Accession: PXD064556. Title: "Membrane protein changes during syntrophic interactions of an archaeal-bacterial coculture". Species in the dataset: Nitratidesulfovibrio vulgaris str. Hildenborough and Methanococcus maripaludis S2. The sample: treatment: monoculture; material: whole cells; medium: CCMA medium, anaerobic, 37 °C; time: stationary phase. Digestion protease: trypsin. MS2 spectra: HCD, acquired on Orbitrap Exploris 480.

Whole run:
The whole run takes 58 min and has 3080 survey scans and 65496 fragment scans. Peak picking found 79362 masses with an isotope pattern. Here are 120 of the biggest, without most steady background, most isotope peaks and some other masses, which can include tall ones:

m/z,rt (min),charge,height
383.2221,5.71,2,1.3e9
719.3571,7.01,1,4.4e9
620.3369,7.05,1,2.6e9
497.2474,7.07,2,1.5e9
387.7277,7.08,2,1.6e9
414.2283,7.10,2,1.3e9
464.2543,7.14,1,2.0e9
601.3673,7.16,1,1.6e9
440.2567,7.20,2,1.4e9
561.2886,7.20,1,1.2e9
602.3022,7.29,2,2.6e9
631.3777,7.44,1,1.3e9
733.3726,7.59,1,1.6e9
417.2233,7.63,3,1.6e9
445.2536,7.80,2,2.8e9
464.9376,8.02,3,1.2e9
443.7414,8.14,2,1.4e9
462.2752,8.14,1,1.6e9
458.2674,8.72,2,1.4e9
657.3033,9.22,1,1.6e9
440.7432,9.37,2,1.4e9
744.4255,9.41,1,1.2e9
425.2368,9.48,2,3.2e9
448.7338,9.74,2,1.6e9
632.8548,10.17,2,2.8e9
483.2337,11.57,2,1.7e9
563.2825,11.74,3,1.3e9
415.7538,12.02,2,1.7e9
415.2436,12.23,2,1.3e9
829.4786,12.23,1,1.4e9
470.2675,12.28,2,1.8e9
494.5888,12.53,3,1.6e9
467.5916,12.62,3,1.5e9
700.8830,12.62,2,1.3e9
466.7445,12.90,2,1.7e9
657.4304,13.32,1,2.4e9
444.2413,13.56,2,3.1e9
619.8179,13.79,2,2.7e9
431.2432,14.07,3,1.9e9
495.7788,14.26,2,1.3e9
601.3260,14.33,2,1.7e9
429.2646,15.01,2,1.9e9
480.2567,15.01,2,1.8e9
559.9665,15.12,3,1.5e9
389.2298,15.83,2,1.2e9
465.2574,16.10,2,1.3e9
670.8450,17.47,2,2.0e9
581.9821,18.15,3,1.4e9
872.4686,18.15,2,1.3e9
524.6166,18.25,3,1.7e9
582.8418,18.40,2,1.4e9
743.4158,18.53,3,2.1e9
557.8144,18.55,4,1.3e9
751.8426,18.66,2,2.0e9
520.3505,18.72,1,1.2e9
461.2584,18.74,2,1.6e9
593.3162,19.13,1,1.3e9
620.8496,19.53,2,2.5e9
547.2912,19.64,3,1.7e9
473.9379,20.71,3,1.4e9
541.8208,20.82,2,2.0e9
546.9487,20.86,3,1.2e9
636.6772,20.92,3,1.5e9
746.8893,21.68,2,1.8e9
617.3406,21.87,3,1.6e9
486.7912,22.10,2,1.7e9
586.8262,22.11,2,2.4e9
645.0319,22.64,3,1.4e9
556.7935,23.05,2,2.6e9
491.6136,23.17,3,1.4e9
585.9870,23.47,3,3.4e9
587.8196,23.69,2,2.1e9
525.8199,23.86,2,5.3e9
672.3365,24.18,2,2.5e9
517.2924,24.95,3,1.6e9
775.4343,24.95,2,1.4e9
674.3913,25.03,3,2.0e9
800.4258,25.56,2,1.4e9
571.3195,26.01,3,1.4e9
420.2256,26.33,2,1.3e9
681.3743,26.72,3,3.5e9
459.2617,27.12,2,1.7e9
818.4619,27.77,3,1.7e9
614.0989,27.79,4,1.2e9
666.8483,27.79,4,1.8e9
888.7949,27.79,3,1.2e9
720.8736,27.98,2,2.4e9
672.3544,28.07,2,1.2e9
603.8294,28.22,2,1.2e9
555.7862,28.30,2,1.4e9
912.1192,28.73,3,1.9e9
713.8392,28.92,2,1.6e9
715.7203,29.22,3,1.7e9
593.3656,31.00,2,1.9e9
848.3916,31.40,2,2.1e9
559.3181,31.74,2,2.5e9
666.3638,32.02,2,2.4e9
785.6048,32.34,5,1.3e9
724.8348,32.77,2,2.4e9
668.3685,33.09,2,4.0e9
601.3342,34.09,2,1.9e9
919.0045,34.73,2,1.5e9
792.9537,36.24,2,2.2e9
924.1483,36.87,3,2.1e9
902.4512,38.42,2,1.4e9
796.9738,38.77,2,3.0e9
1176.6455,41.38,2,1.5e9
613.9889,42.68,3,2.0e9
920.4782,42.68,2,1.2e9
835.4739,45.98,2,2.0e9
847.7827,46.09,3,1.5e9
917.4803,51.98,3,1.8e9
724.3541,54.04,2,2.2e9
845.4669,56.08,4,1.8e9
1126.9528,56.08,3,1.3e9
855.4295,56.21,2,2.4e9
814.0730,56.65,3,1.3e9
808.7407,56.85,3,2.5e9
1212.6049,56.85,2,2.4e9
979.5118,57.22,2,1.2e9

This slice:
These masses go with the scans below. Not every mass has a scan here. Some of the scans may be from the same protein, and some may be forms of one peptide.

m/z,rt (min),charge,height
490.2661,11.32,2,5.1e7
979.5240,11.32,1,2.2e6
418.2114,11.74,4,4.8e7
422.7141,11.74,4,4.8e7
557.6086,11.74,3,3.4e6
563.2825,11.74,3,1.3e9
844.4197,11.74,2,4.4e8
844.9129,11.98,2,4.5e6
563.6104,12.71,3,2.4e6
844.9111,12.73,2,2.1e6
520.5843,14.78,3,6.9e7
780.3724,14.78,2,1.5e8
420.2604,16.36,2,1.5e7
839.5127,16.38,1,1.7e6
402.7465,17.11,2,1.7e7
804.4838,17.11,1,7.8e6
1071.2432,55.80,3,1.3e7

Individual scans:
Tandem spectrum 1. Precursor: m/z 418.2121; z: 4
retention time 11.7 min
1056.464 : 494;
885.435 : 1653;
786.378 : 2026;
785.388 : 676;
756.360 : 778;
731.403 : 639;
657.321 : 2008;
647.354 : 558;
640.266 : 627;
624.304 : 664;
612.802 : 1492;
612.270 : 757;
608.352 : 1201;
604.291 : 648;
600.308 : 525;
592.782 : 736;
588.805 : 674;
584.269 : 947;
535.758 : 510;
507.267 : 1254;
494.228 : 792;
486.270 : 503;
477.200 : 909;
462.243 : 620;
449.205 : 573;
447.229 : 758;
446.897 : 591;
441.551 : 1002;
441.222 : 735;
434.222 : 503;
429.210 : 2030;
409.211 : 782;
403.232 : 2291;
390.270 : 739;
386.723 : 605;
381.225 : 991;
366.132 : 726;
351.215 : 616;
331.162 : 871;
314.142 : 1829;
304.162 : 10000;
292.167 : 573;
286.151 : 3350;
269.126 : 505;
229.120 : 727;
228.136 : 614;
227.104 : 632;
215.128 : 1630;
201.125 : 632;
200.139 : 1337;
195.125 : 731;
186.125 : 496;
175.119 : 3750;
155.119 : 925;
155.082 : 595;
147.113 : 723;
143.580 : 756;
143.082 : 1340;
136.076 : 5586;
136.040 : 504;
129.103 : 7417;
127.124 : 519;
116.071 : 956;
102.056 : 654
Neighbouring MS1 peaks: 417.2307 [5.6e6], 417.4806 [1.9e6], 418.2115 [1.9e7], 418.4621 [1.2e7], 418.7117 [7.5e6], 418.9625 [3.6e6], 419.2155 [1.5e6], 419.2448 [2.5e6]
Fragment matches:
175.119 y1 +R
304.162 y2 +E
403.232 y3 +V
486.270 y4 +T[Dehydrated]
600.308 y5 +N
657.321 y6 +G
786.378 y7 +E
885.435 y8 +V
507.267 y9^2+ +K
588.805 y10^2+ +Y
447.229 y11^3+ +Y
331.162 b3 +KSD
494.228 b4 +Y
785.388 b6 +YK
535.758 b9^2+ +VEG
592.782 b10^2+ +N
286.151 y2-H2O
143.580 y2-H2O^2+
477.200 b4-NH3
640.266 b5-NH3
434.222 b7-NH3^2+
584.269 b10-NH3^2+
201.125 int(VE-CO)
229.120 int(VE)
292.167 int(YK)
366.132 int(SDY)
102.056 Imm-E
136.076 Imm-Y
Rank 1: KSDYYKVEGNT[Dehydrated]VER (highly likely, 90%)

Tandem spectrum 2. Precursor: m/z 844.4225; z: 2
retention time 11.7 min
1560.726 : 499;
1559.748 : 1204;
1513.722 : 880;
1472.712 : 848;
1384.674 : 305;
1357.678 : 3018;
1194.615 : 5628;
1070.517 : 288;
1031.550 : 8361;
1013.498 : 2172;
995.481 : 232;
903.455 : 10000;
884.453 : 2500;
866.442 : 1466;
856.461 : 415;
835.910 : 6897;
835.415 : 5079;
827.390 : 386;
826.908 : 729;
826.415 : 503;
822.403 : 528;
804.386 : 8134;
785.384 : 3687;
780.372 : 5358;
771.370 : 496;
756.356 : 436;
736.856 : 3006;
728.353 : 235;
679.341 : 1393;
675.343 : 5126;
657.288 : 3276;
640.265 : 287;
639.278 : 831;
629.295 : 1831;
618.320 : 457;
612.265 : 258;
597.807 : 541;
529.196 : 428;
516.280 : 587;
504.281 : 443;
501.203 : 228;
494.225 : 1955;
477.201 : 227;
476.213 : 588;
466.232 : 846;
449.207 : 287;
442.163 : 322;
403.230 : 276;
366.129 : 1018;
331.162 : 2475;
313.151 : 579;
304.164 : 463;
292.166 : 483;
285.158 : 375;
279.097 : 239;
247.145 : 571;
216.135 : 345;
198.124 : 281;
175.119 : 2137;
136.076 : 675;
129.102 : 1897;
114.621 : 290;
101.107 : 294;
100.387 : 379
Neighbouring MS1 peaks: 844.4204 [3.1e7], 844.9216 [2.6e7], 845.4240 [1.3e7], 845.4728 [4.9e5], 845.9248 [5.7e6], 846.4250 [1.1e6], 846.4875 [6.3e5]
Relative to scan 1, this peptide measures about 18.01 Da heavier. Recurring here: scan 1's b3, b4, b6, y1, y2 and y3. Moved by the same mass: that scan's y4 to 504.281, y5 to 618.320, y6 to 675.343, y7 to 804.386, y8 to 903.455.
Fragment matches:
175.119 y1 +R
304.164 y2 +E
403.230 y3 +V
504.281 y4 +T
618.320 y5 +N
675.343 y6 +G
804.386 y7 +E
903.455 y8 +V
1031.550 y9 +K
516.280 y9^2+
1194.615 y10 +Y
597.807 y10^2+
1357.678 y11 +Y
679.341 y11^2+
1472.712 y12 +D
736.856 y12^2+
1559.748 y13 +S
780.372 y13^2+
216.135 b2 +KS
331.162 b3 +D
494.225 b4 +Y
657.288 b5 +Y
785.384 b6 +K
884.453 b7 +V
1013.498 b8 +E
1070.517 b9 +G
1384.674 b12 +NTV
1513.722 b13 +E
771.370 y13-H2O^2+
198.124 b2-H2O
313.151 b3-H2O
476.213 b4-H2O
477.201 b4-NH3
639.278 b5-H2O
640.265 b5-NH3
866.442 b7-H2O
995.481 b8-H2O
101.107 a1
466.232 a4
629.295 a5
856.461 a7
835.415 precursor-H2O^2+
835.910 precursor-NH3^2+
279.097 int(DY)
292.166 int(YK)
366.129 int(SDY)
442.163 int(DYY)
529.196 int(SDYY)
136.076 Imm-Y
Rank 1: KSDYYKVEGNTVER (almost certain, 99%)

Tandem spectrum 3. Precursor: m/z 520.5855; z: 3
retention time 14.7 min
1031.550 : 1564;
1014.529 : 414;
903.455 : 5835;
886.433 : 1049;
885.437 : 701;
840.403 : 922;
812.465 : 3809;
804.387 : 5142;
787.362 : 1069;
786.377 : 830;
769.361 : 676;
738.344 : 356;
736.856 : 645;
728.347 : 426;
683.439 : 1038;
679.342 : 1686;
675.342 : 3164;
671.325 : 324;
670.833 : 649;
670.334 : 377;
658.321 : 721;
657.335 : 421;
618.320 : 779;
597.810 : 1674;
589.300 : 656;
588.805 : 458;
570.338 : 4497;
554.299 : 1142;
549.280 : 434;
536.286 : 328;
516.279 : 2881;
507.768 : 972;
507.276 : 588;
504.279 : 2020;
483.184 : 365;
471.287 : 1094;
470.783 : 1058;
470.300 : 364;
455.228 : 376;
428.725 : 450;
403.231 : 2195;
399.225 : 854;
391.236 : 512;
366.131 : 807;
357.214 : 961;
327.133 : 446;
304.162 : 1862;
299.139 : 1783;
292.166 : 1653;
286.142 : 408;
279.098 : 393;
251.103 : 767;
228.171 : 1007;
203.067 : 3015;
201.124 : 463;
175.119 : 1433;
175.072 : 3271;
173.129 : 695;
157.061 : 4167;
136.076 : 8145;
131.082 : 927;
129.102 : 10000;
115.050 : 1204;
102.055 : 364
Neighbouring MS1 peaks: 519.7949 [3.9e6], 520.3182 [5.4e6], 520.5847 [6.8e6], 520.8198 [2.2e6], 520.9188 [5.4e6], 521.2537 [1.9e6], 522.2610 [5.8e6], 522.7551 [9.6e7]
Against scan 2, this peptide measures about 128.10 Da lighter. The peaks in common include that scan's y6, y7, y8, y9, y9^2+, y10^2+, y11^2+ and y12^2+. Shifted by that mass: scan 2's b3 to 203.067 (b2 here), b4 to 366.131 (b3 here).
Fragment matches:
175.119 y1 +R
304.162 y2 +E
403.231 y3 +V
504.279 y4 +T
618.320 y5 +N
675.342 y6 +G
804.387 y7 +E
903.455 y8 +V
1031.550 y9 +K
516.279 y9^2+
597.810 y10^2+ +Y
679.342 y11^2+ +Y
736.856 y12^2+ +D
203.067 b2 +SD
366.131 b3 +Y
657.335 y6-H2O
658.321 y6-NH3
786.377 y7-H2O
787.362 y7-NH3
885.437 y8-H2O
886.433 y8-NH3
1014.529 y9-NH3
507.276 y9-H2O^2+
507.768 y9-NH3^2+
588.805 y10-H2O^2+
589.300 y10-NH3^2+
670.334 y11-H2O^2+
670.833 y11-NH3^2+
728.347 y12-NH3^2+
738.344 b6-H2O
175.072 a2
173.129 int(TV-CO)
201.124 int(TV)
228.171 int(KV)
251.103 int(DY-CO)
279.098 int(DY)
286.142 int(VEG)
292.166 int(YK)
299.139 int(YY-CO)
327.133 int(YY)
357.214 int(KVE)
391.236 int(YKV)
455.228 int(YYK)
554.299 int(YYKV)
102.055 Imm-E
136.076 Imm-Y
Rank 1: SDYYKVEGNTVER (almost certain, 99%)

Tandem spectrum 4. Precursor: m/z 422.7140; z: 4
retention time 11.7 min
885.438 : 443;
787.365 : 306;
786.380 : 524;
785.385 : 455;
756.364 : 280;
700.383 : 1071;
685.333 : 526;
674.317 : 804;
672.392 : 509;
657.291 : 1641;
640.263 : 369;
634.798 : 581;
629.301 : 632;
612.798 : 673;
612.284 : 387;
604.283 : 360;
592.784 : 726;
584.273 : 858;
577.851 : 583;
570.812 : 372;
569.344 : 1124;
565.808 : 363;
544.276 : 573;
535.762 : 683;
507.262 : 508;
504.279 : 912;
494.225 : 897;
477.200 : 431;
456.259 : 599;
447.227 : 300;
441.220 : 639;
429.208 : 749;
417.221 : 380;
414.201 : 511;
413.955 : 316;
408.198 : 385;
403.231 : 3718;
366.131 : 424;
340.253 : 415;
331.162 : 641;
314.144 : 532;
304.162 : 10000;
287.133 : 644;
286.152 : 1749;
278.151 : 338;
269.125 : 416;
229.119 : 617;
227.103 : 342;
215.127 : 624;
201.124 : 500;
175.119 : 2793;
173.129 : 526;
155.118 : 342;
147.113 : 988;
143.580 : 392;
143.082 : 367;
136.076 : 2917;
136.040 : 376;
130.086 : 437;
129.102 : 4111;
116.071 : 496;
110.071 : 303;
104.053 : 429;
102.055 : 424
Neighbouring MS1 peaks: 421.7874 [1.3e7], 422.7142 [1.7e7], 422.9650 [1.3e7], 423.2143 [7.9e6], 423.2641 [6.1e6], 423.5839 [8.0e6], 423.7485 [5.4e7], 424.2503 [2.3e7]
The same neutral mass as scan 2, in a different charge state and at about the same time. Shared peaks include that scan's b3, b4, b5, b6, y1, y2, y3 and y4.
Fragment matches:
175.119 y1 +R
304.162 y2 +E
403.231 y3 +V
504.279 y4 +T
331.162 b3 +KSD
494.225 b4 +Y
657.291 b5 +Y
785.385 b6 +K
535.762 b9^2+ +VEG
592.784 b10^2+ +N
429.208 b11^3+ +T
286.152 y2-H2O
287.133 y2-NH3
143.580 y2-H2O^2+
786.380 y7-H2O
787.365 y7-NH3
885.438 y8-H2O
477.200 b4-NH3
640.263 b5-NH3
584.273 b10-NH3^2+
634.798 b11-NH3^2+
173.129 int(TV-CO)
201.124 int(TV)
229.119 int(VE)
366.131 int(SDY)
102.055 Imm-E
136.076 Imm-Y
Rank 1: KSDYYKVEGNTVER (almost certain, 99%)

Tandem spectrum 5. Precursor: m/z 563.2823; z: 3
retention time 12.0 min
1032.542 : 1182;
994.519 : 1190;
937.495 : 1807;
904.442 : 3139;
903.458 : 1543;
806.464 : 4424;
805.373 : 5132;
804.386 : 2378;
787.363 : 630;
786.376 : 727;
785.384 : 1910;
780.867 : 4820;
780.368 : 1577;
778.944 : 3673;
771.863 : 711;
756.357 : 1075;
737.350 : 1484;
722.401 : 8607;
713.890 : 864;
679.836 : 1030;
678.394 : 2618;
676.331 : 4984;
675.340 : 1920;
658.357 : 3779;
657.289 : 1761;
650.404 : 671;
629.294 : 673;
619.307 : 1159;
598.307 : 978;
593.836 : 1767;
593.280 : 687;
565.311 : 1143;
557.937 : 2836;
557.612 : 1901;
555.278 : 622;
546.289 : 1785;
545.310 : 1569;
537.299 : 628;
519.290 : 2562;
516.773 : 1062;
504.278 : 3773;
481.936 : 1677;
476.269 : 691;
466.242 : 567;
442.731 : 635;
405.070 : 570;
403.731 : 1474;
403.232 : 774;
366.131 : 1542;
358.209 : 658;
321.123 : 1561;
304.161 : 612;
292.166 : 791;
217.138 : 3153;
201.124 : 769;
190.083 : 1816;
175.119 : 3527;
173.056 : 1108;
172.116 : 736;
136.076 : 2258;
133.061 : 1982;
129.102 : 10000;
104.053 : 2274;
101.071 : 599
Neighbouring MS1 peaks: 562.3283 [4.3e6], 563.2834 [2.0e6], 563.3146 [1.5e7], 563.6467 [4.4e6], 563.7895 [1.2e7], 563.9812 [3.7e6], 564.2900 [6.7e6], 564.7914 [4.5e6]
Same neutral mass as scan 4, at another charge and at about the same time. Shared peaks include that scan's b5, b6, y1, y2, y3 and y4.
Fragment matches:
175.119 y1 +R
304.161 y2 +E
403.232 y3 +V
504.278 y4 +T
675.340 y6 +GN
804.386 y7 +E
903.458 y8 +V
780.368 y13^2+
657.289 b5
785.384 b6 +K
442.731 b7^2+ +V
786.376 y7-H2O
787.363 y7-NH3
771.863 y13-NH3^2+
629.294 a5
557.612 precursor-NH3^3+
366.131 int(SDY)
136.076 Imm-Y
Rank 1: KSDYYKVEGNTVER (almost certain, 99%)

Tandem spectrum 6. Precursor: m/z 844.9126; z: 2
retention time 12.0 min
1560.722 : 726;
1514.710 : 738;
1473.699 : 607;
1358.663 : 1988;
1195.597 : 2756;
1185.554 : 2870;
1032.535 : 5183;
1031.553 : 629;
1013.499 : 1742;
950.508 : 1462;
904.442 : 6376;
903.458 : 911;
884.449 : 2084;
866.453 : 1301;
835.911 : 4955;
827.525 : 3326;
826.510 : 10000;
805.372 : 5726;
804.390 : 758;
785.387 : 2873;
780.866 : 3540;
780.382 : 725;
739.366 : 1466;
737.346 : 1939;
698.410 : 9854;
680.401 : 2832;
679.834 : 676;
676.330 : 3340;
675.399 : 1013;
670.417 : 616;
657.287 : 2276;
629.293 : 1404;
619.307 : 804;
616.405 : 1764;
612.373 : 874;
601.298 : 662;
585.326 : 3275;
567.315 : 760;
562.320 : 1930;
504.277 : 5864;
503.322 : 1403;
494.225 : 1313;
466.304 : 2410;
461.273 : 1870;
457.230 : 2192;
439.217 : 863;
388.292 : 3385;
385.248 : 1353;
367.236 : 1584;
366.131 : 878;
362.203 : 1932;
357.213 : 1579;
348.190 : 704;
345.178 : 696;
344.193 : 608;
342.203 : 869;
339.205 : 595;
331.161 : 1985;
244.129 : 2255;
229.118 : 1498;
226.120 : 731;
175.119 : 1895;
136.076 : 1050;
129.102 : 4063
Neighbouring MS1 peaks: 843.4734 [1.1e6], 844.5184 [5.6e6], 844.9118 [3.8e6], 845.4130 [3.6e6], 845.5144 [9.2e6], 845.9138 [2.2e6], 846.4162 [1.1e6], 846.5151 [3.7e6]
Relative to scan 2, this peptide measures about 0.98 Da heavier. The peaks in common include that scan's b3, b4, b5, b6, b7, b8, y1 and y4. Moved by the same mass: scan 2's b13 to 1514.710, y5 to 619.307, y6 to 676.330, y7 to 805.372, y8 to 904.442.
Fragment matches:
175.119 y1 +R
504.277 y4 +TVE
619.307 y5 +N[Deamidated]
676.330 y6 +G
805.372 y7 +E
904.442 y8 +V
1032.535 y9 +K
1195.597 y10 +Y
1358.663 y11 +Y
679.834 y11^2+
1473.699 y12 +D
737.346 y12^2+
1560.722 y13 +S
780.866 y13^2+
331.161 b3 +KSD
494.225 b4 +Y
657.287 b5 +Y
785.387 b6 +K
884.449 b7 +V
1013.499 b8 +E
1185.554 b10 +GN[Deamidated]
1514.710 b13 +TVE
601.298 y5-H2O
866.453 b7-H2O
629.293 a5
835.911 precursor-H2O^2+
229.118 int(VE)
339.205 int(KVE-H2O)
357.213 int(KVE)
366.131 int(SDY)
136.076 Imm-Y
Rank 1: KSDYYKVEGN[Deamidated]TVER (almost certain, 99%)

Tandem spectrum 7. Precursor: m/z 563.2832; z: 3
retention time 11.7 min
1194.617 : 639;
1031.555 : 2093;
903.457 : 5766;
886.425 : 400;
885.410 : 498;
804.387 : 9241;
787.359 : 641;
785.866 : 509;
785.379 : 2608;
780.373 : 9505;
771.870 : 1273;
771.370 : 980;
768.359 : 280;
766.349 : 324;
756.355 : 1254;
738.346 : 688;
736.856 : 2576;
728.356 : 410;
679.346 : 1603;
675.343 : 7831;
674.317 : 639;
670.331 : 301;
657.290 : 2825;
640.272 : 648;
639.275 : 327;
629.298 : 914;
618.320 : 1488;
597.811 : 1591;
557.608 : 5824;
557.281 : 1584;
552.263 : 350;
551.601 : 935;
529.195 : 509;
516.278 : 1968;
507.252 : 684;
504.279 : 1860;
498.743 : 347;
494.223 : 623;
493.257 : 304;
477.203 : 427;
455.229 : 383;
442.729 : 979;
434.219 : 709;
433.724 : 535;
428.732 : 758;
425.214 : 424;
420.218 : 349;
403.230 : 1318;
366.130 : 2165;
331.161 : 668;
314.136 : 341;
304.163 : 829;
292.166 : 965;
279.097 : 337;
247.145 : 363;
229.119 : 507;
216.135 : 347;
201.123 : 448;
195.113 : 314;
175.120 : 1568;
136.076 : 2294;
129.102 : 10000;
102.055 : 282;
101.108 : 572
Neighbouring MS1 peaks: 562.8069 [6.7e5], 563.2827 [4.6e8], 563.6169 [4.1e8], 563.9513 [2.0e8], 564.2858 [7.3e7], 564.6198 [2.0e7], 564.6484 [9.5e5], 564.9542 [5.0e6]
The same neutral mass as scan 4, at another charge and at about the same time. Shared peaks include that scan's b3, b4, b5, b6, y1, y2, y3 and y4.
Fragment matches:
175.120 y1 +R
304.163 y2 +E
403.230 y3 +V
504.279 y4 +T
618.320 y5 +N
675.343 y6 +G
804.387 y7 +E
903.457 y8 +V
1031.555 y9 +K
516.278 y9^2+
1194.617 y10 +Y
597.811 y10^2+
679.346 y11^2+ +Y
736.856 y12^2+ +D
780.373 y13^2+ +S
216.135 b2 +KS
331.161 b3 +D
494.223 b4 +Y
657.290 b5 +Y
785.379 b6 +K
442.729 b7^2+ +V
507.252 b8^2+ +E
787.359 y7-NH3
886.425 y8-NH3
670.331 y11-H2O^2+
771.370 y13-H2O^2+
314.136 b3-NH3
477.203 b4-NH3
639.275 b5-H2O
768.359 b6-NH3
433.724 b7-H2O^2+
434.219 b7-NH3^2+
498.743 b8-NH3^2+
101.108 a1
629.298 a5
557.281 precursor-H2O^3+
557.608 precursor-NH3^3+
201.123 int(TV)
229.119 int(VE)
279.097 int(DY)
292.166 int(YK)
366.130 int(SDY)
455.229 int(YYK)
529.195 int(SDYY)
102.055 Imm-E
136.076 Imm-Y
771.870 y13-H2O^2+ 13C
Rank 1: KSDYYKVEGNTVER (almost certain, 99%)

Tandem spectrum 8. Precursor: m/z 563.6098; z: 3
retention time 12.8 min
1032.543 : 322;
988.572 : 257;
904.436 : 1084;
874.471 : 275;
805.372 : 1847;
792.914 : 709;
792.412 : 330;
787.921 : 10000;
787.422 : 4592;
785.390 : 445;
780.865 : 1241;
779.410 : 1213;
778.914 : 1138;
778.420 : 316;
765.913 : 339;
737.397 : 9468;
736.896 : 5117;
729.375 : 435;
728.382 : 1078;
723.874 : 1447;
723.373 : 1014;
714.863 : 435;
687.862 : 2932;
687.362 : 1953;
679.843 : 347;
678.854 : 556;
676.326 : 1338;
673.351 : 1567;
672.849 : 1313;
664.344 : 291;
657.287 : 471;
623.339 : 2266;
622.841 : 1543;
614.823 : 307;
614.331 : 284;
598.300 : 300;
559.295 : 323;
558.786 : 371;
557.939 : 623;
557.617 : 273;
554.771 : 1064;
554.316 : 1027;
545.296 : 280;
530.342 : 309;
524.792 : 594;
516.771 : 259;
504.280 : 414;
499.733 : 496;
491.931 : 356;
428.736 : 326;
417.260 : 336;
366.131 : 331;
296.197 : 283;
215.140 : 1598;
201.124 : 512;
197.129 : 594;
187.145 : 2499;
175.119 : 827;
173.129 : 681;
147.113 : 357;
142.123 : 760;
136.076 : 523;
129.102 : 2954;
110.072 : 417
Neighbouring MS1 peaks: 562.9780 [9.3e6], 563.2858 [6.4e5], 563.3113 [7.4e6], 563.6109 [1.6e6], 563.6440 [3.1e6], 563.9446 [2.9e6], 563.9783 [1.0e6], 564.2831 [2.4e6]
Same neutral mass as scan 6, at another charge. The peaks in common include scan 6's y1, y4, y6, y7, y8, y9, y11^2+ and y13^2+.
Fragment matches:
175.119 y1 +R
504.280 y4 +TVE
676.326 y6 +GN[Deamidated]
805.372 y7 +E
904.436 y8 +V
1032.543 y9 +K
516.771 y9^2+
598.300 y10^2+ +Y
679.843 y11^2+ +Y
780.865 y13^2+ +SD
657.287 b5
785.390 b6 +K
557.617 precursor-H2O^3+
557.939 precursor-NH3^3+
136.076 Imm-Y
Rank 1: KSDYYKVEGN[Deamidated]TVER (highly likely, 90%)

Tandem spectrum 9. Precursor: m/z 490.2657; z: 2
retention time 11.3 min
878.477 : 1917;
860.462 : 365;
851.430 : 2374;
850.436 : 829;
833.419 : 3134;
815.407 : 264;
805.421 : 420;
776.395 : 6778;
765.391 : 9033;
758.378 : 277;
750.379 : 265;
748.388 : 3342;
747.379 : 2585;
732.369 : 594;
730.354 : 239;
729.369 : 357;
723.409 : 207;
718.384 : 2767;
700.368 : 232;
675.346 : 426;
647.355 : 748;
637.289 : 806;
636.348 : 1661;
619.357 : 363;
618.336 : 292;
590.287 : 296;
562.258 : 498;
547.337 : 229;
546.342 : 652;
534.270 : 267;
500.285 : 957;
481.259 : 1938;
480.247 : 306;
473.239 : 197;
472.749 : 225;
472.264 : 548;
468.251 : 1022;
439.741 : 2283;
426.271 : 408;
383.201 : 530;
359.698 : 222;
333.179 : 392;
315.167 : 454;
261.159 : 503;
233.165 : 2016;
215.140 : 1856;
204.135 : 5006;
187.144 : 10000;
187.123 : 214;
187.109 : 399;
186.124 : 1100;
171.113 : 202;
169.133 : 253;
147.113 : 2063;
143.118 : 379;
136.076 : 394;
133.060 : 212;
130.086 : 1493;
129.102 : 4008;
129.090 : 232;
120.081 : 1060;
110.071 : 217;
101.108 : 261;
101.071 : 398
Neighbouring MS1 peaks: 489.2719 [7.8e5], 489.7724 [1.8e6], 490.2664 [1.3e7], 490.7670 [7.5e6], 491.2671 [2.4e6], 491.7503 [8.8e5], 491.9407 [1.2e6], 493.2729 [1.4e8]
Fragment matches:
147.113 y1 +K
204.135 y2 +G
333.179 y3 +E
480.247 y4 +F
636.348 y5 +R
765.391 y6 +E
383.201 y6^2+
878.477 y7 +L
439.741 y7^2+
215.140 b2 +TL
500.285 b4 +ER
647.355 b5 +F
776.395 b6 +E
833.419 b7 +G
129.102 y1-H2O
130.086 y1-NH3
186.124 y2-H2O
187.109 y2-NH3
315.167 y3-H2O
618.336 y5-H2O
747.379 y6-H2O
860.462 y7-H2O
815.407 b7-H2O
187.144 a2
619.357 a5
805.421 a7
481.259 precursor-H2O^2+
101.108 Imm-K
120.081 Imm-F
Rank 1: TLERFEGK (almost certain, 99%)

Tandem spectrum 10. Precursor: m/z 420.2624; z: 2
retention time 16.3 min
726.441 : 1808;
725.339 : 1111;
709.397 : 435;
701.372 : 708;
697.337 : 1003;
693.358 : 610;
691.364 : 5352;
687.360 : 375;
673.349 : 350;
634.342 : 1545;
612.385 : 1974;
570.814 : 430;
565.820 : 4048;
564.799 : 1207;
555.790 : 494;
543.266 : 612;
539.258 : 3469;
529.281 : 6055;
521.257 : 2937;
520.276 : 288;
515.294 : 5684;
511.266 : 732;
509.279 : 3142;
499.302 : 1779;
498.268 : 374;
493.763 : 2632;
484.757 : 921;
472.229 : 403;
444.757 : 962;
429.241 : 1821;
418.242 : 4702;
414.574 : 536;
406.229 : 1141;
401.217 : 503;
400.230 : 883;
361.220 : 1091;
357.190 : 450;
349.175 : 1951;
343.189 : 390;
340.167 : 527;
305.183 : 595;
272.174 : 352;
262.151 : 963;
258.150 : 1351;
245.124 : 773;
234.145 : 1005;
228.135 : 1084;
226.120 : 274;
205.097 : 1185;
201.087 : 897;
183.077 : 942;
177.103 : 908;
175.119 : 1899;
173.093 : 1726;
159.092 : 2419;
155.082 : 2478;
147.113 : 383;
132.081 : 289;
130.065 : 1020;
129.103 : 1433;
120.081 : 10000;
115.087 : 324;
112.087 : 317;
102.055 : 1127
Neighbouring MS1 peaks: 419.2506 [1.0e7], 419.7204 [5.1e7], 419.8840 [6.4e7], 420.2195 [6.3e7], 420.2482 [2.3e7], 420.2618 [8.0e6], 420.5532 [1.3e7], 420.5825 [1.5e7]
Fragment matches:
175.119 y1 +R
272.174 y2 +P
400.230 y3 +Q
499.302 y4 +V
612.385 y5 +I
228.135 b2 +IN
709.397 y6-NH3
112.087 Imm-R-NH3
Rank 1: INIVQPR (highly likely, 85%); alternatively none of these (less likely, 15%)
Looks chimeric with: EAAERWPGVSR (3+, m/z 419.88): b2 201.087, y2 262.151, y3 361.220, y4 418.242, y5 515.294, y6 701.372

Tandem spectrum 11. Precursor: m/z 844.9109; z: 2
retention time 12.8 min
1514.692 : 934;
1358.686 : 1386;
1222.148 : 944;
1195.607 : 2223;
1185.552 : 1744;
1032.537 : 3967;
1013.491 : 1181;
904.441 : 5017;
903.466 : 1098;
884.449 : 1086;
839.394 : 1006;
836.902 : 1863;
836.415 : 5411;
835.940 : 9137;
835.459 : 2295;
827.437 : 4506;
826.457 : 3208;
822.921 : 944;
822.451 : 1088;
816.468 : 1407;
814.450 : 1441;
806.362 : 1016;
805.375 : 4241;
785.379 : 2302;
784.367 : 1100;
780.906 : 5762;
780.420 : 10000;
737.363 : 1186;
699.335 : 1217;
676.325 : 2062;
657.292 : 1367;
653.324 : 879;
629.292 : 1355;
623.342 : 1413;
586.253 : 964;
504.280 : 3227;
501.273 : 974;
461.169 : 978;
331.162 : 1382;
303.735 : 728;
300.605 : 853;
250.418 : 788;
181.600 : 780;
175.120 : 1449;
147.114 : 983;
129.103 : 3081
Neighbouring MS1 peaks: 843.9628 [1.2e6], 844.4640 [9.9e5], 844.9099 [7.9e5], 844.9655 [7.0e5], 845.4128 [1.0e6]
The same neutral mass as scan 8, at another charge and at about the same time. Recurring here: that scan's b5, b6, y1, y4, y6, y7, y8 and y9.
Fragment matches:
175.120 y1 +R
504.280 y4 +TVE
676.325 y6 +GN[Deamidated]
805.375 y7 +E
904.441 y8 +V
1032.537 y9 +K
1195.607 y10 +Y
331.162 b3 +KSD
657.292 b5 +YY
785.379 b6 +K
884.449 b7 +V
1013.491 b8 +E
1185.552 b10 +GN[Deamidated]
1514.692 b13 +TVE
629.292 a5
Rank 1: KSDYYKVEGN[Deamidated]TVER (almost certain, 99%)

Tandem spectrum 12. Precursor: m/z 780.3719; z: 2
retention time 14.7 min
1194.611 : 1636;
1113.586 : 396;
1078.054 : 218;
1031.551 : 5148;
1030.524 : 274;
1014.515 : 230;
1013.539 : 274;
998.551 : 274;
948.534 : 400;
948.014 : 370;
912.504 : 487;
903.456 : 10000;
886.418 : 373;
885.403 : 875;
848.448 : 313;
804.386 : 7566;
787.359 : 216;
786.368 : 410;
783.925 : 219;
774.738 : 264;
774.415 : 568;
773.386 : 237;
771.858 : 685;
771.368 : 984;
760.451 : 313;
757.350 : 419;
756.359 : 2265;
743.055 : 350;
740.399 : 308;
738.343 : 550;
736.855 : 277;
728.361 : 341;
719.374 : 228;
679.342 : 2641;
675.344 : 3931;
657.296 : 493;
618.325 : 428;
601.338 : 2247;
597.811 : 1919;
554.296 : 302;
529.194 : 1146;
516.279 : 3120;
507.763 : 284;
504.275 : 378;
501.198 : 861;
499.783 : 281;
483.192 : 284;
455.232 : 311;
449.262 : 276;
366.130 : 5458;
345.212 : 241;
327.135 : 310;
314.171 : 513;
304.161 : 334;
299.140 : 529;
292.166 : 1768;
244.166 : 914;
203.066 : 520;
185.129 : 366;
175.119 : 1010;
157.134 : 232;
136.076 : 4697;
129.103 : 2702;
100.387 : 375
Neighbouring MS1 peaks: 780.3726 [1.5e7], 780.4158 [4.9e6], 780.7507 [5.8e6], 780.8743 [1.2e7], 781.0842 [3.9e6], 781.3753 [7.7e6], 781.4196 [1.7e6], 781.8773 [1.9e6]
The same neutral mass as scan 3, in a different charge state and at about the same time. The peaks in common include scan 3's y6, y7, y8, y9, y9^2+, y10^2+, y11^2+ and y12^2+.
Fragment matches:
175.119 y1 +R
304.161 y2 +E
504.275 y4 +TV
618.325 y5 +N
675.344 y6 +G
804.386 y7 +E
903.456 y8 +V
1031.551 y9 +K
516.279 y9^2+
1194.611 y10 +Y
597.811 y10^2+
679.342 y11^2+ +Y
736.855 y12^2+ +D
203.066 b2 +SD
366.130 b3 +Y
529.194 b4 +Y
756.359 b6 +KV
885.403 b7 +E
787.359 y7-NH3
1013.539 y9-H2O
1014.515 y9-NH3
507.763 y9-NH3^2+
738.343 b6-H2O
501.198 a4
728.361 a6
771.368 precursor-H2O^2+
771.858 precursor-NH3^2+
292.166 int(YK)
299.140 int(YY-CO)
327.135 int(YY)
455.232 int(YYK)
554.296 int(YYKV)
136.076 Imm-Y
Rank 1: SDYYKVEGNTVER (almost certain, 99%)
Looks chimeric with: IAEMAKESPVAVDTHSTVKTPK (3+, m/z 780.42): b2 185.129, y2 244.166, b3 314.171, y3 345.212, b7 773.386, y10 1113.586

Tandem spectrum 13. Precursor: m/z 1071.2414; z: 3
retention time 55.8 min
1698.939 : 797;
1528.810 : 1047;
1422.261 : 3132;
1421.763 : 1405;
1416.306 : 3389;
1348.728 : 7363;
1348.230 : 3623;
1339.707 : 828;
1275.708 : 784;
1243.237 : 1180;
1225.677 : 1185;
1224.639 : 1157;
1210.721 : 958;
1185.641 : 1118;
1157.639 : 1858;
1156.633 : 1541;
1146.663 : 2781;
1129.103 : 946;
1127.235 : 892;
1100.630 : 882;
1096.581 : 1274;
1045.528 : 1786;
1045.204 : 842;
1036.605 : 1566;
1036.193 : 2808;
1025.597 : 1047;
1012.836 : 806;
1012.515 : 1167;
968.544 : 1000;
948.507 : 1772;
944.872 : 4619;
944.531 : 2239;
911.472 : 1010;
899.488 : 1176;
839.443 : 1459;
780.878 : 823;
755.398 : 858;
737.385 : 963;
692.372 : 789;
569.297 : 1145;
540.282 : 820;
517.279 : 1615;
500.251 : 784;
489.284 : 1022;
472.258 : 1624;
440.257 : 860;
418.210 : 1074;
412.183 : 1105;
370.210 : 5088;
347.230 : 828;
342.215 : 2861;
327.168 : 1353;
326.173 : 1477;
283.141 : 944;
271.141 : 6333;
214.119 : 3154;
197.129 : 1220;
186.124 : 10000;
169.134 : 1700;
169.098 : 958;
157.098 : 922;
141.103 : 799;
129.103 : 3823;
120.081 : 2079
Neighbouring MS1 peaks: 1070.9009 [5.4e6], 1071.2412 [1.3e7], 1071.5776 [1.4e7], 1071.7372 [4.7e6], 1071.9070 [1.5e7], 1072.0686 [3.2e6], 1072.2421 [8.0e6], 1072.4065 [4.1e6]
Fragment matches:
347.230 y3 +VTK
1156.633 y10
157.098 b2 +GV
271.141 b3 +N
370.210 b4 +V
517.279 b5 +F
755.398 y13-H2O^2+
500.251 b5-NH3
129.103 a2
342.215 a4
489.284 a5
327.168 int(PTQ)
569.297 int(PTQIE)
120.081 Imm-F
1157.639 y10 13C
Rank 1: GVNVFPTQIESVLEGIEEIGPHYEIIVTK selected as M+1 (less likely, 35%); alternatively GVNVFPTQ[Deamidated]IESVLEGIEEIGPHYEIIVTK (less likely, 25%); alternatively none of these (about even, 40%)
Either deamidation, or the instrument picked a heavier isotope.

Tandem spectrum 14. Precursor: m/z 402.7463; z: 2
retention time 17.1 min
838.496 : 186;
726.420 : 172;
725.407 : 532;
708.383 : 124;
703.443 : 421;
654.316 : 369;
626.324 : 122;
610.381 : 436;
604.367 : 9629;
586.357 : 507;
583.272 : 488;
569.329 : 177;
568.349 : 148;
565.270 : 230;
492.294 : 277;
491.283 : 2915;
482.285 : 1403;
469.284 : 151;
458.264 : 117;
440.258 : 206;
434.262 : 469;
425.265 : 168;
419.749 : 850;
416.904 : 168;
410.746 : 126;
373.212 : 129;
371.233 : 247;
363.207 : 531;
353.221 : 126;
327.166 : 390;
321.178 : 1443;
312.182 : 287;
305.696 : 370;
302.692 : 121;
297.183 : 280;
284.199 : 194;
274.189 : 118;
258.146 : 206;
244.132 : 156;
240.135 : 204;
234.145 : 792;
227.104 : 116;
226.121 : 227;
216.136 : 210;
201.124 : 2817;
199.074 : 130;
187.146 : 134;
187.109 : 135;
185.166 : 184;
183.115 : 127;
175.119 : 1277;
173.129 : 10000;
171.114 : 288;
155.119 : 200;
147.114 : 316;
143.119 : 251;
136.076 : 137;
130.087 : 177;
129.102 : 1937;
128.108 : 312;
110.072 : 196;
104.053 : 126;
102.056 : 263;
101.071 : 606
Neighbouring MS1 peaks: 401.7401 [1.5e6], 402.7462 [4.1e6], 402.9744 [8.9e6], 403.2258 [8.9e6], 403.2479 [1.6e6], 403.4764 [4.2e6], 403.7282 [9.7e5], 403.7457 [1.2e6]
Fragment matches:
147.114 y1 +K
234.145 y2 +S
321.178 y3 +S
434.262 y4 +L
491.283 y5 +G
604.367 y6 +L
302.692 y6^2+
703.443 y7 +V
201.124 b2 +TV
371.233 b4 +LG
129.102 y1-H2O
130.087 y1-NH3
216.136 y2-H2O
586.357 y6-H2O
183.115 b2-H2O
353.221 b4-H2O
173.129 a2
143.119 int(LG-CO)
171.114 int(LG)
240.135 int(GLS-H2O)
258.146 int(GLS)
284.199 int(LGL)
Rank 1: TVLGLSSK (almost certain, 99%)
Looks chimeric with: EDVKEAVLDKGLHR (4+, m/z 402.97): y1 175.119, y3 425.265, y4 482.285, y5 610.381, y6 725.407, y7 838.496

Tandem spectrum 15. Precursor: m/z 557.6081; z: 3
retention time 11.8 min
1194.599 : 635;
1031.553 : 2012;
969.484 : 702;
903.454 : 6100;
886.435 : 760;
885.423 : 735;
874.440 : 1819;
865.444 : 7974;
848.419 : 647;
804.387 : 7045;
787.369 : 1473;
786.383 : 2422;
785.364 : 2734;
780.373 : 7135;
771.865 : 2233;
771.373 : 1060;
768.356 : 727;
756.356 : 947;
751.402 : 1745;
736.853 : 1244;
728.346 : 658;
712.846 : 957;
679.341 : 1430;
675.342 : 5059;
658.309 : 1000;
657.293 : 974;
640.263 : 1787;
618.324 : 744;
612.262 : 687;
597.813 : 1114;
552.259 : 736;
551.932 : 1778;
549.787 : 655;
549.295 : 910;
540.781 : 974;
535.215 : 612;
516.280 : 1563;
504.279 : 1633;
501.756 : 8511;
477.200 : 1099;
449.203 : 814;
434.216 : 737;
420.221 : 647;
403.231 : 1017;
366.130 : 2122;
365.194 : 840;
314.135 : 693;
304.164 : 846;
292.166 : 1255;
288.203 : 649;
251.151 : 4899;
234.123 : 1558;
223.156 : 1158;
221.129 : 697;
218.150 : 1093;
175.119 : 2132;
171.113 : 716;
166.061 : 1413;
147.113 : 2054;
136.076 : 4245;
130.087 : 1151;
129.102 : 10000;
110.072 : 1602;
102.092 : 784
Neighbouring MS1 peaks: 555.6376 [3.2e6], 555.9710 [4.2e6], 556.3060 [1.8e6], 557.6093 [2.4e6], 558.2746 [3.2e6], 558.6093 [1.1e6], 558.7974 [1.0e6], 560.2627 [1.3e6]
Fragment matches: none made
Rank 1: unassigned

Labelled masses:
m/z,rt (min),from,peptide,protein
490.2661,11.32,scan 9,TLERFEGK,ftsA-2
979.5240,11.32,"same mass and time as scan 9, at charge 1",TLERFEGK,ftsA-2
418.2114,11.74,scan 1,KSDYYKVEGNT[Dehydrated]VER,rps27ae
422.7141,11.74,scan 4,KSDYYKVEGNTVER,rps27ae
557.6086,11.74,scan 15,no label,-
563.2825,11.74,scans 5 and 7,KSDYYKVEGNTVER,rps27ae
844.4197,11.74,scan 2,KSDYYKVEGNTVER,rps27ae
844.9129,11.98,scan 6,KSDYYKVEGN[Deamidated]TVER,rps27ae
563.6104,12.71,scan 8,KSDYYKVEGN[Deamidated]TVER,rps27ae
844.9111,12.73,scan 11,KSDYYKVEGN[Deamidated]TVER,rps27ae
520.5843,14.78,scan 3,SDYYKVEGNTVER,rps27ae
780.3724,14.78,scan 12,SDYYKVEGNTVER,rps27ae
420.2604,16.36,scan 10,INIVQPR,ftsA-2
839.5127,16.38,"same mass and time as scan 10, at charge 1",INIVQPR,ftsA-2
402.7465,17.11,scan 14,TVLGLSSK,ftsA-2
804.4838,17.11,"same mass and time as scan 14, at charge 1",TVLGLSSK,ftsA-2
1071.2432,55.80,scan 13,GVNVFPTQIESVLEGIEEIGPHYEIIVTK selected as M+1 (only a guess),"ftsA-2, if the peptide is right"

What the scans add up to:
- Scans 1, 2, 3, 4, 5, 6, 7, 8, 11 and 12: 2 peptides of Small ribosomal subunit protein eS31 (rps27ae, Q6M029). These scans cover residues 13-26 of its 67 residues.
- Scans 9, 10 and 14: 3 peptides of Coenzyme F390 synthetase (ftsA-2, Q6M0V8). These scans cover residues 400-422 of its 433 residues. Scan 13 may belong here too.